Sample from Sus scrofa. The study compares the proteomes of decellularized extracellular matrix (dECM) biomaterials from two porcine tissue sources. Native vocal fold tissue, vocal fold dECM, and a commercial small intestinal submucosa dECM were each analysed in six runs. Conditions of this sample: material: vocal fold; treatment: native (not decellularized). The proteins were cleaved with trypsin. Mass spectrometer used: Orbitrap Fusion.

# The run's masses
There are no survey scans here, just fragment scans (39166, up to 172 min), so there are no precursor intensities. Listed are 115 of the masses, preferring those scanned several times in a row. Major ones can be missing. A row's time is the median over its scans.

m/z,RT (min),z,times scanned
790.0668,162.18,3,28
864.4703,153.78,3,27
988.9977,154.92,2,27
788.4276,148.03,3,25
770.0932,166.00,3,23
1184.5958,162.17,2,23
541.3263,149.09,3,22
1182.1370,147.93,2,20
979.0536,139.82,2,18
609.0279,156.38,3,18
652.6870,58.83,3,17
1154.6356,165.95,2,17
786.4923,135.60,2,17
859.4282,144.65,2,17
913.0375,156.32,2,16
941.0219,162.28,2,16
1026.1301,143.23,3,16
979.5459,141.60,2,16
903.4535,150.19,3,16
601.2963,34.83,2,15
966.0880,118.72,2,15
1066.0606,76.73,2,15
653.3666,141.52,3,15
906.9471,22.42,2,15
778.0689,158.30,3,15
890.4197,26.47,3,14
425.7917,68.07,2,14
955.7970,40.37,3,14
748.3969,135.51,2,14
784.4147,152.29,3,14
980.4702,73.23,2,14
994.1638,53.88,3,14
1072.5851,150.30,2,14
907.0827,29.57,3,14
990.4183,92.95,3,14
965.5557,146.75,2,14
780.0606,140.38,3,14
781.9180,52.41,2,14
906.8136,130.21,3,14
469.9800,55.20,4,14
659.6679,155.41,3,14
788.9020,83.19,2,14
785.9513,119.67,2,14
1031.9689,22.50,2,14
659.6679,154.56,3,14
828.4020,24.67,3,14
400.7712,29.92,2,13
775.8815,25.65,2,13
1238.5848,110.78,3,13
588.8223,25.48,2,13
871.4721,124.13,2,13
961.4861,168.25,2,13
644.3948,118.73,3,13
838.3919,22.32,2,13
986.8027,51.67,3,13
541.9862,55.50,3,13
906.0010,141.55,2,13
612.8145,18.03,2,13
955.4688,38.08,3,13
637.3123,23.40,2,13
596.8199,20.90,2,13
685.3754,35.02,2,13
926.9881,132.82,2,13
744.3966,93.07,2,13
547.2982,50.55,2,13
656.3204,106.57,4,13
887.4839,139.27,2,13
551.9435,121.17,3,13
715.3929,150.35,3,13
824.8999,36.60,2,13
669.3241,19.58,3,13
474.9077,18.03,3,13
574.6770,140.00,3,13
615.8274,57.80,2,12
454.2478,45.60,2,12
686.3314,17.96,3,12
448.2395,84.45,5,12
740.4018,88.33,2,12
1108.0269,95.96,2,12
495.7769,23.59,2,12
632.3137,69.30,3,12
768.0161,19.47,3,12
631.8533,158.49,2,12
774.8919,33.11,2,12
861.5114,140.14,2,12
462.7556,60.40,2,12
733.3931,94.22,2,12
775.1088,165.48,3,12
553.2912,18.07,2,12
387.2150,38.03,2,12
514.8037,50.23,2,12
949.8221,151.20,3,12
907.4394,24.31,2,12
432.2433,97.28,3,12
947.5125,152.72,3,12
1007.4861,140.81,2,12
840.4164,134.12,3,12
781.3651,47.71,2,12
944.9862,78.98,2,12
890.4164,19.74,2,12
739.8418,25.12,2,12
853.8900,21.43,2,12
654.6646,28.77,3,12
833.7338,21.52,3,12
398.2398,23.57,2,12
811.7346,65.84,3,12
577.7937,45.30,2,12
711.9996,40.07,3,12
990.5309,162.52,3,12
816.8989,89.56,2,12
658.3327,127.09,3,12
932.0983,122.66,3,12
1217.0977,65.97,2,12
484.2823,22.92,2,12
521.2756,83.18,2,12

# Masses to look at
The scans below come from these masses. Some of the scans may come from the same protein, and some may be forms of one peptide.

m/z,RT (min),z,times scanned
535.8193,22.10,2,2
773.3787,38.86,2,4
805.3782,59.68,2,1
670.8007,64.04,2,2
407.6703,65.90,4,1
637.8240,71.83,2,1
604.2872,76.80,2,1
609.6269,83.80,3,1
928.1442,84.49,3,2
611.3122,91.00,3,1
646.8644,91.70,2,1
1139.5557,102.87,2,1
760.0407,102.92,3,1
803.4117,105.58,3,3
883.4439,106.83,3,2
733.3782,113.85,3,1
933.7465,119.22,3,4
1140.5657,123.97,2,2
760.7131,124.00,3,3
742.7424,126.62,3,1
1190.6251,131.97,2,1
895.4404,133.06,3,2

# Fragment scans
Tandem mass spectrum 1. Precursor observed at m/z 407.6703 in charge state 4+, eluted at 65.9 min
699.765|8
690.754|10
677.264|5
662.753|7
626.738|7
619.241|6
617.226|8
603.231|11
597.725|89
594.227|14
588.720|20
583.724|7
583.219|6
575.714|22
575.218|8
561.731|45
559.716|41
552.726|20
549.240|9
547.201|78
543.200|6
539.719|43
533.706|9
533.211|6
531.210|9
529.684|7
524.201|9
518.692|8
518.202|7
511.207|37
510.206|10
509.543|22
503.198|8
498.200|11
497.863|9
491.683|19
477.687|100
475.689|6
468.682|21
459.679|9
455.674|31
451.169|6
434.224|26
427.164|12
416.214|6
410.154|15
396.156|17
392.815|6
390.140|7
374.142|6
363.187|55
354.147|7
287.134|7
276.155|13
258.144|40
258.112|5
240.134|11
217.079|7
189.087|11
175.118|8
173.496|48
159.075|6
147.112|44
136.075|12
Labelled peaks:
* 147.112 = y1
* 276.155 = y2
* 363.187 = y3
* 434.224 = y4
* 459.679 = y8++
* 533.211 = y9++
* 159.075 = b2
* 287.134 = b3
* 258.144 = y2-H2O
* 416.214 = y4-H2O
* 451.169 = y8-NH3++
* 524.201 = y9-H2O++
* 662.753 = y11-NH3++
* 136.075 = immonium Y
Best match: TGQEFFAYPDASEK, carrying a calcium ion in place of two protons (+37.947 Da) at an undetermined site [90%]

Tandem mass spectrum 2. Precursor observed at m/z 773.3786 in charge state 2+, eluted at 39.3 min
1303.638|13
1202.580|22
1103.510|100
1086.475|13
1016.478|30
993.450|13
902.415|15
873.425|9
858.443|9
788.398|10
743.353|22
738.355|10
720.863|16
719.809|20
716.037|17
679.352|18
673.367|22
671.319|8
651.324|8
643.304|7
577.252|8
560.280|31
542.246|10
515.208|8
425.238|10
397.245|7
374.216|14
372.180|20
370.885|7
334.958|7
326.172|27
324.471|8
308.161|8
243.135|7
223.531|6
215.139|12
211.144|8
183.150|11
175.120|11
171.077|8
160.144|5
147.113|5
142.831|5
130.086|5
Labelled peaks:
* 175.120 = y1
* 374.216 = y4
* 560.280 = y6
* 673.367 = y7
* 788.398 = y8
* 1016.478 = y10
* 1103.510 = y11
* 1202.580 = y12
* 1303.638 = y13
* 243.135 = b2
* 1086.475 = y11-NH3
* 326.172 = b3-H2O
* 425.238 = b4-H2O
* 215.139 = a2
Best match: ELTVSNNDIGEAGAR [99%]

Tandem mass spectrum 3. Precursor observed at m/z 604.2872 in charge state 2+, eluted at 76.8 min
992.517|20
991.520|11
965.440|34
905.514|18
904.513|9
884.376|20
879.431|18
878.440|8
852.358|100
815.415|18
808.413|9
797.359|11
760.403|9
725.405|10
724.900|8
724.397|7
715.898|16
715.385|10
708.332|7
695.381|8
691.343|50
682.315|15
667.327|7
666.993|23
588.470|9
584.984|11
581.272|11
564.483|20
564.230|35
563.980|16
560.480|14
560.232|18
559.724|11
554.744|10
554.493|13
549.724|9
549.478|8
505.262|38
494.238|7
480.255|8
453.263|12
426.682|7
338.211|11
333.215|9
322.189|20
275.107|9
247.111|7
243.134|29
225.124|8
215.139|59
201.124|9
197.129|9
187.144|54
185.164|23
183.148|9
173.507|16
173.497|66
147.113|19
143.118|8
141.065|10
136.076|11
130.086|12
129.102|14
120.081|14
Labelled peaks:
* 147.113 = y1
* 333.215 = y3
* 505.262 = y5
* 691.343 = y6
* 852.358 = y7
* 426.682 = y7++
* 965.440 = y8
* 243.134 = b2
* 129.102 = y1-H2O
* 130.086 = y1-NH3
* 225.124 = b2-H2O
* 338.211 = b3-H2O
* 215.139 = a2
Best match: ELIC[Carboxymethyl]WGDSVK [99%]
Probably co-isolated: TDLEKDIISDTSGDFR [z=3] - y2 322.189, y4 494.238, y5 581.272, y6 682.315, b7 815.415, y8 884.376

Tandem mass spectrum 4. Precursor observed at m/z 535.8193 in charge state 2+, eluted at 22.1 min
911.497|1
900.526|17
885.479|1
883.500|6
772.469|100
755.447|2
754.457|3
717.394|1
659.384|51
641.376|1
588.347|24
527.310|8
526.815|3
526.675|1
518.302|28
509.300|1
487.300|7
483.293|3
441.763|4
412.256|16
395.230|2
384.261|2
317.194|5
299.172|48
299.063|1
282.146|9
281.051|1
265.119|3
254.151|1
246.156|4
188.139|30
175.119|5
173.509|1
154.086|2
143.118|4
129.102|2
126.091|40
Labelled peaks:
* 175.119 = y1
* 588.347 = y5
* 659.384 = y6
* 412.256 = b5
* 483.293 = b6
* 384.261 = a5
* 526.815 = precursor-H2O++
* 527.310 = precursor-NH3++
* 299.172 = internal-AGVA
Best match: LAGVAAIK[Carboxymethyl]GGR [25%]; or AVAQLGKDLR [5%]
More than one sequence is compatible with the scan.

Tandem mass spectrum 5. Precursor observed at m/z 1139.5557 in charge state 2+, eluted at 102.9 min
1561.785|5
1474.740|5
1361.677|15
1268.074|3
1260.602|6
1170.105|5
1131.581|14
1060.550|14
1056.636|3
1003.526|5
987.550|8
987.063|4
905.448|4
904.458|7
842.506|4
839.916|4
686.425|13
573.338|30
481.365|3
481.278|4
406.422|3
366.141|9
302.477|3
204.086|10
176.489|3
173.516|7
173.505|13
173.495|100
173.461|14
Labelled peaks:
* 573.338 = y5
* 686.425 = y6
* 842.506 = y8
* 1003.526 = y9
* 1060.550 = y10
* 1131.581 = y11
* 1260.602 = y12
* 1361.677 = y13
* 1474.740 = y14
* 1561.785 = y15
Best match: LSLQNC[Carboxymethyl]SLTEAGC[Carboxymethyl]GVLPSTLR [99%]

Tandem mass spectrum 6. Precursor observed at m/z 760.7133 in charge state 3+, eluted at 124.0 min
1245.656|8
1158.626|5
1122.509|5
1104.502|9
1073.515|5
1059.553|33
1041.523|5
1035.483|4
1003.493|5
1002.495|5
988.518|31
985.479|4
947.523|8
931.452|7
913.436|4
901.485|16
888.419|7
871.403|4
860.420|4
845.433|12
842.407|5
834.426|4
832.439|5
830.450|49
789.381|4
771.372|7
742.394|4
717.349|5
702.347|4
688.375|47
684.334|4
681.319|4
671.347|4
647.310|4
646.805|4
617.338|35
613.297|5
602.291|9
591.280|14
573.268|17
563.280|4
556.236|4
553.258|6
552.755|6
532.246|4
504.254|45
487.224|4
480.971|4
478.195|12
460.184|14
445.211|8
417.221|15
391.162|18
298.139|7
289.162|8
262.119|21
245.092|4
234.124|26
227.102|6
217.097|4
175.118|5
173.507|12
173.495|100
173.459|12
Labelled peaks:
* 175.118 = y1
* 289.162 = y2
* 417.221 = y3
* 504.254 = y4
* 617.338 = y5
* 688.375 = y6
* 830.450 = y8
* 901.485 = y9
* 988.518 = y10
* 1059.553 = y11
* 1158.626 = y12
* 1245.656 = y13
* 845.433 = y17++
* 262.119 = b2
* 391.162 = b3
* 478.195 = b4
* 591.280 = b5
* 888.419 = b8
* 1035.483 = b9
* 1122.509 = b10
* 487.224 = y4-NH3
* 671.347 = y6-NH3
* 245.092 = b2-NH3
* 460.184 = b4-H2O
* 573.268 = b5-H2O
* 1104.502 = b10-H2O
* 234.124 = a2
* 563.280 = a5
* 860.420 = a8
* 227.102 = internal-PE
* 298.139 = internal-PEA
* 445.211 = internal-PEAF
Best match: NFESLPEAFSVASAAAALSQNR [99%]

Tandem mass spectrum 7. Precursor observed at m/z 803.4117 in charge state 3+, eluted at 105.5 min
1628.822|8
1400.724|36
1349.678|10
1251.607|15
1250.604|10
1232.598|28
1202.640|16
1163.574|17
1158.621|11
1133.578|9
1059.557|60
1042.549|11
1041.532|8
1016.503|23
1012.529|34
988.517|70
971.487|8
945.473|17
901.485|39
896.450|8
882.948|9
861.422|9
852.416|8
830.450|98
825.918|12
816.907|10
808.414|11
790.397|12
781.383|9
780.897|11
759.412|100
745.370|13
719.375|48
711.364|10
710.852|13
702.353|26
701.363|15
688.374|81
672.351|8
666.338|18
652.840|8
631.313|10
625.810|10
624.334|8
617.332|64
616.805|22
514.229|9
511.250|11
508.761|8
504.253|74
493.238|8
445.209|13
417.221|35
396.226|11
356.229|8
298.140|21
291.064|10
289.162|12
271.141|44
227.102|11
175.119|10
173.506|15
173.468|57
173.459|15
Against scan 6, the neutral mass is about 128.10 Da heavier. Shared peaks include scan 6's y4, y5, y6, y8, y9, y10, y11 and y12. Moved by the same mass: scan 6's b5 to 719.375 (b6 here), b8 to 1016.503 (b9 here), b9 to 1163.574 (b10 here), b10 to 1250.604 (b11 here).
Labelled peaks:
* 175.119 = y1
* 289.162 = y2
* 417.221 = y3
* 504.253 = y4
* 617.332 = y5
* 688.374 = y6
* 759.412 = y7
* 830.450 = y8
* 901.485 = y9
* 988.517 = y10
* 1059.557 = y11
* 1158.621 = y12
* 719.375 = b6
* 945.473 = b8
* 1016.503 = b9
* 508.761 = b9++
* 1163.574 = b10
* 1250.604 = b11
* 625.810 = b11++
* 1349.678 = b12
* 710.852 = b13++
* 896.450 = b18++
* 971.487 = y10-NH3
* 701.363 = b6-H2O
* 702.353 = b6-NH3
* 1232.598 = b11-H2O
* 616.805 = b11-H2O++
* 666.338 = b12-H2O++
* 745.370 = b14-H2O++
* 780.897 = b15-H2O++
* 781.383 = b15-NH3++
* 816.907 = b16-NH3++
* 852.416 = b17-NH3++
* 227.102 = internal-PE
* 298.140 = internal-PEA
* 445.209 = internal-PEAF
* 631.313 = internal-PEAFSV
* 1251.607 = b11 isotope
Best match: KNFESLPEAFSVASAAAALSQNR [99%]

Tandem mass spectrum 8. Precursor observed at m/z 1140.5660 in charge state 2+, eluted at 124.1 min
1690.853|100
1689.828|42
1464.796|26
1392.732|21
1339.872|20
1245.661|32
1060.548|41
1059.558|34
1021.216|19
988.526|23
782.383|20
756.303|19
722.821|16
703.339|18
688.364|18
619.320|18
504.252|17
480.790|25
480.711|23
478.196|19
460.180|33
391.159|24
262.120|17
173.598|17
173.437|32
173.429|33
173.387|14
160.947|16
The same neutral mass as scan 6, at another charge and at about the same time. The peaks in common include scan 6's b2, b3, b4, y4, y6, y10, y11 and y13.
Labelled peaks:
* 504.252 = y4
* 688.364 = y6
* 988.526 = y10
* 1059.558 = y11
* 1245.661 = y13
* 1392.732 = y14
* 1689.828 = y17
* 262.120 = b2
* 391.159 = b3
* 478.196 = b4
* 460.180 = b4-H2O
Best match: NFESLPEAFSVASAAAALSQNR [90%]

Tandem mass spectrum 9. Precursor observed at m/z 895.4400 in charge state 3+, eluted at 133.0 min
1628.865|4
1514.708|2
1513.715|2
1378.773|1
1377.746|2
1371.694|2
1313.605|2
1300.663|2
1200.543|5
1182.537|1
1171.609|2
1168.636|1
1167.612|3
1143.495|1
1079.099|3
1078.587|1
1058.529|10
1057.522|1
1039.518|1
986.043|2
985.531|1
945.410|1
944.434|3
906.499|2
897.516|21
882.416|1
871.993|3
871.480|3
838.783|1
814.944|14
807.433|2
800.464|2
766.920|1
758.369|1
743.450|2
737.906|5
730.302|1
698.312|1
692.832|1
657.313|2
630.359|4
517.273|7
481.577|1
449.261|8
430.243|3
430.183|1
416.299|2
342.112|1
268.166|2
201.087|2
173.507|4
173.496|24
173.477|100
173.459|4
Labelled peaks:
* 430.243 = y4
* 517.273 = y5
* 630.359 = y6
* 743.450 = y7
* 800.464 = y8
* 897.516 = y9
* 449.261 = y9++
* 1058.529 = y10
* 1171.609 = y11
* 1300.663 = y12
* 1371.694 = y13
* 1143.495 = b12
* 1200.543 = b13
* 1313.605 = b14
* 1513.715 = b16
* 882.416 = b9-H2O
* 1182.537 = b13-H2O
* 268.166 = internal-PGL
* 1514.708 = b16 isotope
Best match: ELDLGSN[Deamidated]GLGDAGIAELC[Carboxymethyl]PGLLSPASR [75%]

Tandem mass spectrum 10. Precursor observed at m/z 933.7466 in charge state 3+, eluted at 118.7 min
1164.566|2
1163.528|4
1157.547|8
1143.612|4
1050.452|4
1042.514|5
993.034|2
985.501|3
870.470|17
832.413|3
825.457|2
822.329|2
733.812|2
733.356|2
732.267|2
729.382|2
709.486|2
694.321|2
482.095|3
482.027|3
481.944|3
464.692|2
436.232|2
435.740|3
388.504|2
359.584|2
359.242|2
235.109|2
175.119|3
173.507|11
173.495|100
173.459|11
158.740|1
Labelled peaks: no assignments
Best match: none found

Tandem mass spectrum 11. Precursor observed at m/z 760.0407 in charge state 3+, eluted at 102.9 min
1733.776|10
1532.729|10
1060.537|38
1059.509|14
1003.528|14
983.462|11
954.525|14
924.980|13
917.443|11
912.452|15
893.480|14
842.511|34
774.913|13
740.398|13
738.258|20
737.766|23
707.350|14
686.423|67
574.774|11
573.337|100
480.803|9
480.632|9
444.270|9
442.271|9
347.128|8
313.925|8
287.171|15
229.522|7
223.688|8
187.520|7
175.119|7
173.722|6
The same neutral mass as scan 5, in a different charge state and at about the same time. Shared peaks include scan 5's y5, y6, y8 and y9.
Labelled peaks:
* 175.119 = y1
* 573.337 = y5
* 287.171 = y5++
* 686.423 = y6
* 842.511 = y8
* 1003.528 = y9
* 442.271 = b4
* 917.443 = b8
Best match: LSLQNC[Carboxymethyl]SLTEAGC[Carboxymethyl]GVLPSTLR [90%]

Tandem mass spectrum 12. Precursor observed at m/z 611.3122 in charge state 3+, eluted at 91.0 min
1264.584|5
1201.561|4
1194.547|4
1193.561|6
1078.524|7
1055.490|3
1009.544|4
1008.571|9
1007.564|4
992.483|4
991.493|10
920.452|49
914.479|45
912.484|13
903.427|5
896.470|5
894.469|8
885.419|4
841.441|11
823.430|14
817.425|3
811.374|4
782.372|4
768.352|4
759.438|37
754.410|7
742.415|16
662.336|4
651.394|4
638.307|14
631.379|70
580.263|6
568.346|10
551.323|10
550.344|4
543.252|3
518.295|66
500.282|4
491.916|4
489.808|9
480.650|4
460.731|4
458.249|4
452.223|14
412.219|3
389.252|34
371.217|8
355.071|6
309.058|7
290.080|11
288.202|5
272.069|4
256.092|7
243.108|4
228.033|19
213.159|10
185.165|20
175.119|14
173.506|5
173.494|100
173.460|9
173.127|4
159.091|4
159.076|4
Labelled peaks:
* 175.119 = y1
* 288.202 = y2
* 389.252 = y3
* 518.295 = y4
* 631.379 = y5
* 759.438 = y6
* 920.452 = y7
* 460.731 = y7++
* 991.493 = y8
* 1078.524 = y9
* 1193.561 = y10
* 1264.584 = y11
* 213.159 = b2
* 568.346 = b6
* 754.410 = b8
* 841.441 = b9
* 912.484 = b10
* 1201.561 = b12
* 500.282 = y4-H2O
* 742.415 = y6-NH3
* 371.217 = y6-H2O++
* 903.427 = y7-NH3
* 452.223 = y7-NH3++
* 550.344 = b6-H2O
* 551.323 = b6-NH3
* 823.430 = b9-H2O
* 894.469 = b10-H2O
* 1055.490 = b11-H2O
* 185.165 = a2
* 159.076 = internal-SA
* 243.108 = internal-GQG
* 290.080 = internal-C[Carboxymethyl]Q
Best match: VLGQGLADSAC[Carboxymethyl]QLETLR [99%]

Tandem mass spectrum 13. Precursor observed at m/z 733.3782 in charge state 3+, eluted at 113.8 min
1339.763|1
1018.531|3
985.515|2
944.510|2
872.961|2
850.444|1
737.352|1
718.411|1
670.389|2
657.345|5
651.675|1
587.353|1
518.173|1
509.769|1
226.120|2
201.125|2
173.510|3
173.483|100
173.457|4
Labelled peaks:
* 587.353 = y5
* 944.510 = y8
* 1339.763 = y12
* 670.389 = y12++
* 872.961 = y15++
* 985.515 = y17++
* 657.345 = y17+++
* 718.411 = y13-NH3++
* 201.125 = a2
Best match: EVPQMC[Carboxymethyl]IPGKIEEVVLEAR [90%]

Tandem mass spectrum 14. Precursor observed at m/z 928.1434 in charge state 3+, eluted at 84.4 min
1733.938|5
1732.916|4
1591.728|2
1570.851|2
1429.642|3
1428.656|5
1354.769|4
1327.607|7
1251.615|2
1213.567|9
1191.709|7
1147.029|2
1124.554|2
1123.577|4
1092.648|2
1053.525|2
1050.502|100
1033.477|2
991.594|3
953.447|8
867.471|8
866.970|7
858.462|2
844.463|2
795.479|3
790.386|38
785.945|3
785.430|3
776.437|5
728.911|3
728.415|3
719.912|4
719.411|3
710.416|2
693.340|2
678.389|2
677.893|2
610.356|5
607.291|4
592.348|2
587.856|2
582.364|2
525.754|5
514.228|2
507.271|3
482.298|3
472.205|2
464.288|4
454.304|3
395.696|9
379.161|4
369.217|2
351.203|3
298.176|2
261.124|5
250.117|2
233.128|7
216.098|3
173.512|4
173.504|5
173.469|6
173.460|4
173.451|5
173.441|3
Labelled peaks:
* 507.271 = y4
* 693.340 = y6
* 790.386 = y7
* 395.696 = y7++
* 953.447 = y8
* 1050.502 = y9
* 525.754 = y9++
* 1213.567 = y10
* 607.291 = y10++
* 1327.607 = y11
* 1428.656 = y12
* 1591.728 = y13
* 369.217 = b4
* 482.298 = b5
* 610.356 = b6
* 795.479 = b8
* 991.594 = b10
* 1092.648 = b11
* 1191.709 = b12
* 1354.769 = b13
* 677.893 = b13++
* 728.415 = b14++
* 785.430 = b15++
* 1732.916 = b16
* 866.970 = b16++
* 1033.477 = y9-NH3
* 351.203 = b4-H2O
* 464.288 = b5-H2O
* 592.348 = b6-H2O
* 587.856 = b12-NH3++
* 719.411 = b14-H2O++
* 719.912 = b14-NH3++
* 776.437 = b15-H2O++
* 858.462 = b16-NH3++
* 454.304 = a5
* 582.364 = a6
* 216.098 = internal-TN
* 233.128 = internal-YP-CO
* 261.124 = internal-YP
* 298.176 = internal-PVT
* 379.161 = internal-YTN
* 678.389 = b13++ isotope
* 728.911 = b14++ isotope
* 867.471 = b16++ isotope
Best match: LGPTLQGKPVTVYTNYPYPGEAFNR [99%]

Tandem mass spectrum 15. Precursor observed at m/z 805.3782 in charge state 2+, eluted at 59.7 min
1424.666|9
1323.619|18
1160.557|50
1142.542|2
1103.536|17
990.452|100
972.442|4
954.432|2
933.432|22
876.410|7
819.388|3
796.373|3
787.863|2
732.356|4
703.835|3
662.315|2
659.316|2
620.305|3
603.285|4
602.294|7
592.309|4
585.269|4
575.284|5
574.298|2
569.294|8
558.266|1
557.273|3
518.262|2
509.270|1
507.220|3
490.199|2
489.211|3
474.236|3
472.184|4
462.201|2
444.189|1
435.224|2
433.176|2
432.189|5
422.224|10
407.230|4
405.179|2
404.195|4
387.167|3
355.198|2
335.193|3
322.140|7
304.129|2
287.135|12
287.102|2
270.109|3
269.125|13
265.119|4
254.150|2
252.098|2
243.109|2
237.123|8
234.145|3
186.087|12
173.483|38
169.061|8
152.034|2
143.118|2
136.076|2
Labelled peaks:
* 234.145 = y2
* 335.193 = y3
* 422.224 = y4
* 569.294 = y5
* 732.356 = y6
* 819.388 = y7
* 876.410 = y8
* 933.432 = y9
* 990.452 = y10
* 1103.536 = y11
* 1160.557 = y12
* 1323.619 = y13
* 662.315 = y13++
* 1424.666 = y14
* 186.087 = b2
* 287.135 = b3
* 507.220 = b5
* 620.305 = b6
* 972.442 = y10-H2O
* 1142.542 = y12-H2O
* 703.835 = y14-H2O++
* 169.061 = b2-NH3
* 269.125 = b3-H2O
* 270.109 = b3-NH3
* 432.189 = b4-H2O
* 433.176 = b4-NH3
* 489.211 = b5-H2O
* 490.199 = b5-NH3
* 602.294 = b6-H2O
* 659.316 = b7-H2O
* 592.309 = a6
* 796.373 = precursor-H2O++
* 237.123 = internal-TY-CO
* 265.119 = internal-TY
* 304.129 = internal-TYG-H2O
* 322.140 = internal-TYG
* 435.224 = internal-TYGI
* 136.076 = immonium Y
Best match: GQTYGIGGGSYFSTSK [99%]

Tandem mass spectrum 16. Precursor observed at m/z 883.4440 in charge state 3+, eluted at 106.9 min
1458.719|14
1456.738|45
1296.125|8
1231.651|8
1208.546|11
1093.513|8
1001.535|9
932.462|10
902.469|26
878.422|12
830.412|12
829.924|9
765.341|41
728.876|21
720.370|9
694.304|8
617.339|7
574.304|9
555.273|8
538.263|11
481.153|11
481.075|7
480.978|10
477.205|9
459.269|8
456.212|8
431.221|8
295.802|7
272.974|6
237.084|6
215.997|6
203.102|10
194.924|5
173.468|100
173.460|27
Labelled peaks:
* 459.269 = y4
* 902.469 = y8
* 1001.535 = y9
* 1456.738 = y13
* 728.876 = y13++
* 694.304 = b7
* 765.341 = b8
* 878.422 = b9
* 1093.513 = b11
* 720.370 = y13-NH3++
* 456.212 = internal-PETQ
* 555.273 = internal-PETQV
Best match: GTATYAQ[Deamidated]ALQSVPETQVSQLDNGLR [70%]

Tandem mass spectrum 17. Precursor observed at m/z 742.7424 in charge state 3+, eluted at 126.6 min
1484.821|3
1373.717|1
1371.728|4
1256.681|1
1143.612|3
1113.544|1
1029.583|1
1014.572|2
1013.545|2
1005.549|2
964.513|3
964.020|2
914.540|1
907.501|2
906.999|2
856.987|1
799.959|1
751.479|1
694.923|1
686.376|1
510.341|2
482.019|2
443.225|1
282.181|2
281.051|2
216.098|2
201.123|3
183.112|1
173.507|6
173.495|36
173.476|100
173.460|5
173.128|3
Labelled peaks:
* 510.341 = y4
* 751.479 = y6
* 914.540 = y7
* 1029.583 = y8
* 1143.612 = y9
* 1256.681 = y10
* 1371.728 = y11
* 686.376 = y11++
* 1484.821 = y12
* 906.999 = y15++
* 964.020 = y16++
* 1013.545 = y17++
* 201.123 = b2
* 183.112 = b2-H2O
* 282.181 = b3-H2O
* 173.128 = a2
* 907.501 = y15++ isotope
* 964.513 = y16++ isotope
Best match: VTVNTNIIDLNDYLQHILK [99%]

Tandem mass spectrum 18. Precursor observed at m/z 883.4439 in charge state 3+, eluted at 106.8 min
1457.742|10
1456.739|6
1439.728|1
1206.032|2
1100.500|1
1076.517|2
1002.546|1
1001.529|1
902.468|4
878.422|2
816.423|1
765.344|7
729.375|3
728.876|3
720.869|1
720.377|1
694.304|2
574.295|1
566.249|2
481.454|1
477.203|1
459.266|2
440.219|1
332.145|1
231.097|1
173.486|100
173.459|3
Labelled peaks: no assignments
Best match: no confident match

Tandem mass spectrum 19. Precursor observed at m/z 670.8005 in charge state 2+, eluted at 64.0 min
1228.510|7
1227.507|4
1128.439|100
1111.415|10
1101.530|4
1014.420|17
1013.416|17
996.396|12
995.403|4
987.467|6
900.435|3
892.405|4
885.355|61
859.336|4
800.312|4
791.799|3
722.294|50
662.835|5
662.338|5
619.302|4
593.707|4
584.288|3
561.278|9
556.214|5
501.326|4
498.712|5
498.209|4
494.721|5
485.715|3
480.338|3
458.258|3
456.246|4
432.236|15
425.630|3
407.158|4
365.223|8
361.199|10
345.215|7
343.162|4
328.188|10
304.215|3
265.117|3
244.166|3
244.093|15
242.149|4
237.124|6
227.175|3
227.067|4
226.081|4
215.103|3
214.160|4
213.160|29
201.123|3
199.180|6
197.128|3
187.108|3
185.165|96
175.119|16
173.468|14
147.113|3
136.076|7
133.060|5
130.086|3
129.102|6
Labelled peaks:
* 175.119 = y1
* 361.199 = y2
* 432.236 = y3
* 561.278 = y4
* 722.294 = y5
* 885.355 = y6
* 1013.416 = y7
* 1128.439 = y8
* 1227.507 = y9
* 213.160 = b2
* 328.188 = b3
* 456.246 = b4
* 619.302 = b5
* 995.403 = y7-H2O
* 996.396 = y7-NH3
* 498.209 = y7-H2O++
* 1111.415 = y8-NH3
* 556.214 = y8-NH3++
* 185.165 = a2
* 187.108 = internal-VD-CO
* 215.103 = internal-VD
* 244.093 = internal-DQ
* 343.162 = internal-VDQ
* 407.158 = internal-DQY
* 136.076 = immonium Y
* 1014.420 = y7 isotope
Best match: LVDQYC[Carboxymethyl]EAWR [99%]

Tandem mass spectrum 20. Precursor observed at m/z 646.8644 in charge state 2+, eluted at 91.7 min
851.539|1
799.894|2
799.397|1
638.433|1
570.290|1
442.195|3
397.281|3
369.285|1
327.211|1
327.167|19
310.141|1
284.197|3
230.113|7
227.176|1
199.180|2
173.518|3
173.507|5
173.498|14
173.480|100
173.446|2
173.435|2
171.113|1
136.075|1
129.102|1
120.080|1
Labelled peaks:
* 230.113 = y2
* 327.167 = y3
* 442.195 = y4
* 171.113 = b2
* 284.197 = b3
* 397.281 = b4
* 638.433 = b6
* 851.539 = b8
* 310.141 = y3-NH3
* 369.285 = a4
Best match: VALILQNVDPPN [99%]

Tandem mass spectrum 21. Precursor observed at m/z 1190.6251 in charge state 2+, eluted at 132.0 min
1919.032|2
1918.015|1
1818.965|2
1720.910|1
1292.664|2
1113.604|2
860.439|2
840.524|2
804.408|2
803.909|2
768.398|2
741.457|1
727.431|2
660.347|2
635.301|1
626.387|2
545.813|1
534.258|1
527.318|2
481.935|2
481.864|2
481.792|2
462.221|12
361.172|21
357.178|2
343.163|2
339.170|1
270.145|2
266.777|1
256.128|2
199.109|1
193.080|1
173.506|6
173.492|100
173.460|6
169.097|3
Labelled peaks: no assignments
Best match: no confident match
Some peaks fit a peptide that may have been co-isolated: ALGYETASWSLIKDALVVTPASS [z=2] - y2 193.080, y4 361.172, y5 462.221, b5 534.258, b6 635.301, b17 1818.965

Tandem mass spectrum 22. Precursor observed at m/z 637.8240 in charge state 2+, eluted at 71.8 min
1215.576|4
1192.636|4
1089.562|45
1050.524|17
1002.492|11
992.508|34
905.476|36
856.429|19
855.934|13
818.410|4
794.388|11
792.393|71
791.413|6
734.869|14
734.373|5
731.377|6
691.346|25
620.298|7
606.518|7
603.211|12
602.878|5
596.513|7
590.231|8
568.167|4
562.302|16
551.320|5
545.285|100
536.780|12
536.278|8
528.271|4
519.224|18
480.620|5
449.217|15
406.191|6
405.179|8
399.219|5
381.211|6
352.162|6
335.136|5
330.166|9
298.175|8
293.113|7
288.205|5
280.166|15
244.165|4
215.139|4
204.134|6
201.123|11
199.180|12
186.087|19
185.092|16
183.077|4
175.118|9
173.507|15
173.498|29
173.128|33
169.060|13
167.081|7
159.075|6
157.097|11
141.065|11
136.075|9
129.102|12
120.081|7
Labelled peaks:
* 175.118 = y1
* 288.205 = y2
* 449.217 = y3
* 562.302 = y4
* 691.346 = y5
* 792.393 = y6
* 905.476 = y7
* 992.508 = y8
* 1089.562 = y9
* 545.285 = y9++
* 186.087 = b2
* 536.278 = y9-H2O++
* 169.060 = b2-NH3
* 352.162 = b4-H2O
* 157.097 = internal-PS-CO
* 167.081 = internal-PS-H2O
* 173.128 = internal-SL-CO
* 185.092 = internal-PS
* 201.123 = internal-SL
* 215.139 = internal-LT
* 280.166 = internal-PSL-H2O
* 298.175 = internal-PSL
Best match: ANPSLTELC[Carboxymethyl]LR [99%]

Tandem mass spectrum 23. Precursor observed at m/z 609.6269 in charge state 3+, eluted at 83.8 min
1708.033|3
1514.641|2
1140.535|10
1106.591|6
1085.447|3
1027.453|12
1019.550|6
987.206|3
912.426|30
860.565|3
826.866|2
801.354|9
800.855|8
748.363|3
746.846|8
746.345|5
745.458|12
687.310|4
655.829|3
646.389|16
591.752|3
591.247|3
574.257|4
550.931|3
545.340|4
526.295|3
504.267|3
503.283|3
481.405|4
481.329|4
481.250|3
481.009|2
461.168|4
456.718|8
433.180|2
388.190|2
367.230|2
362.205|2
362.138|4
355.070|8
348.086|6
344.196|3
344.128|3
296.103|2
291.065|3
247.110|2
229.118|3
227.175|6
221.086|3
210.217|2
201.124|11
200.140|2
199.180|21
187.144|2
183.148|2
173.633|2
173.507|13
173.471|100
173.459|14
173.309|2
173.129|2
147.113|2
Labelled peaks:
* 147.113 = y1
* 526.295 = y4
* 687.310 = y5
* 912.426 = y7
* 456.718 = y7++
* 1027.453 = y8
* 1140.535 = y9
* 655.829 = y11++
* 800.855 = y13++
* 227.175 = b2
* 388.190 = b3
* 574.257 = b5
* 199.180 = a2
* 348.086 = internal-C[Carboxymethyl]EG
* 461.168 = internal-LC[Carboxymethyl]EG
* 801.354 = y13++ isotope
Best match: LLC[Carboxymethyl]EGLLDPQC[Carboxymethyl]HLEK [99%]

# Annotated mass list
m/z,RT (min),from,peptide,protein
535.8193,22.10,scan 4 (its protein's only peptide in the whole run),LAGVAAIK[Carboxymethyl]GGR (only a guess),"HNRNPDL, if the peptide is right (rests on one peptide)"
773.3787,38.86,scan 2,ELTVSNNDIGEAGAR,RNH1
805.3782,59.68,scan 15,GQTYGIGGGSYFSTSK,ZG16B
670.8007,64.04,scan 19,LVDQYC[Carboxymethyl]EAWR,Collagen alpha-1(XV) chain (A0A480RME8)
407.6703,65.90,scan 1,"TGQEFFAYPDASEK and a calcium ion in place of two protons (+37.947 Da), position not fixed by the fragments",ZG16B
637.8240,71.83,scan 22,ANPSLTELC[Carboxymethyl]LR,RNH1
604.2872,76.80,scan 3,ELIC[Carboxymethyl]WGDSVK,Glycogen debranching enzyme (A0A8D0I734)
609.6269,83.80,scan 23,LLC[Carboxymethyl]EGLLDPQC[Carboxymethyl]HLEK,RNH1
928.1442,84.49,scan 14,LGPTLQGKPVTVYTNYPYPGEAFNR,Glycogen debranching enzyme (A0A8D0I734)
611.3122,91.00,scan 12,VLGQGLADSAC[Carboxymethyl]QLETLR,RNH1
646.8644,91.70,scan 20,VALILQNVDPPN,GBE1
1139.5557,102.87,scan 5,LSLQNC[Carboxymethyl]SLTEAGC[Carboxymethyl]GVLPSTLR,RNH1
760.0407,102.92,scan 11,LSLQNC[Carboxymethyl]SLTEAGC[Carboxymethyl]GVLPSTLR,RNH1
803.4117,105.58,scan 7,KNFESLPEAFSVASAAAALSQNR,RPN2
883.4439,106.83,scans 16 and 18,GTATYAQ[Deamidated]ALQSVPETQVSQLDNGLR (uncertain),"UQCRC1, if the peptide is right"
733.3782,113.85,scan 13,EVPQMC[Carboxymethyl]IPGKIEEVVLEAR,Glycogen debranching enzyme (A0A8D0I734)
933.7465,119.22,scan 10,unassigned,-
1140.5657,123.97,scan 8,NFESLPEAFSVASAAAALSQNR,RPN2
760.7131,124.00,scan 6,NFESLPEAFSVASAAAALSQNR,RPN2
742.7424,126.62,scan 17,VTVNTNIIDLNDYLQHILK,COPB1
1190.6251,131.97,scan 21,unassigned,-
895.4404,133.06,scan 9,ELDLGSN[Deamidated]GLGDAGIAELC[Carboxymethyl]PGLLSPASR (uncertain),"RNH1, if the peptide is right"

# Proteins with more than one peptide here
- Scans 1 and 15: 2 peptides of Zymogen granule protein 16B (ZG16B, A0A4X1VVM5). These scans cover residues 18-33 and 115-128 of its 169 residues.
- Scans 2, 5, 11, 12, 22 and 23: 5 peptides of Ribonuclease inhibitor (RNH1, P10775). These scans cover residues 49-59, 85-105, 127-141 and 169-200 of its 456 residues. Scan 9 may belong here too.
- Scans 3, 13 and 14: 3 peptides of Glycogen debranching enzyme (A0A8D0I734). These scans cover residues 35-59, 483-492 and 762-780 of its 1532 residues.
- Scans 6, 7 and 8: 2 peptides of Dolichyl-diphosphooligosaccharide--protein glycosyltransferase subunit 2 (RPN2, Q9GL01). These scans cover residues 245-267 of its 629 residues.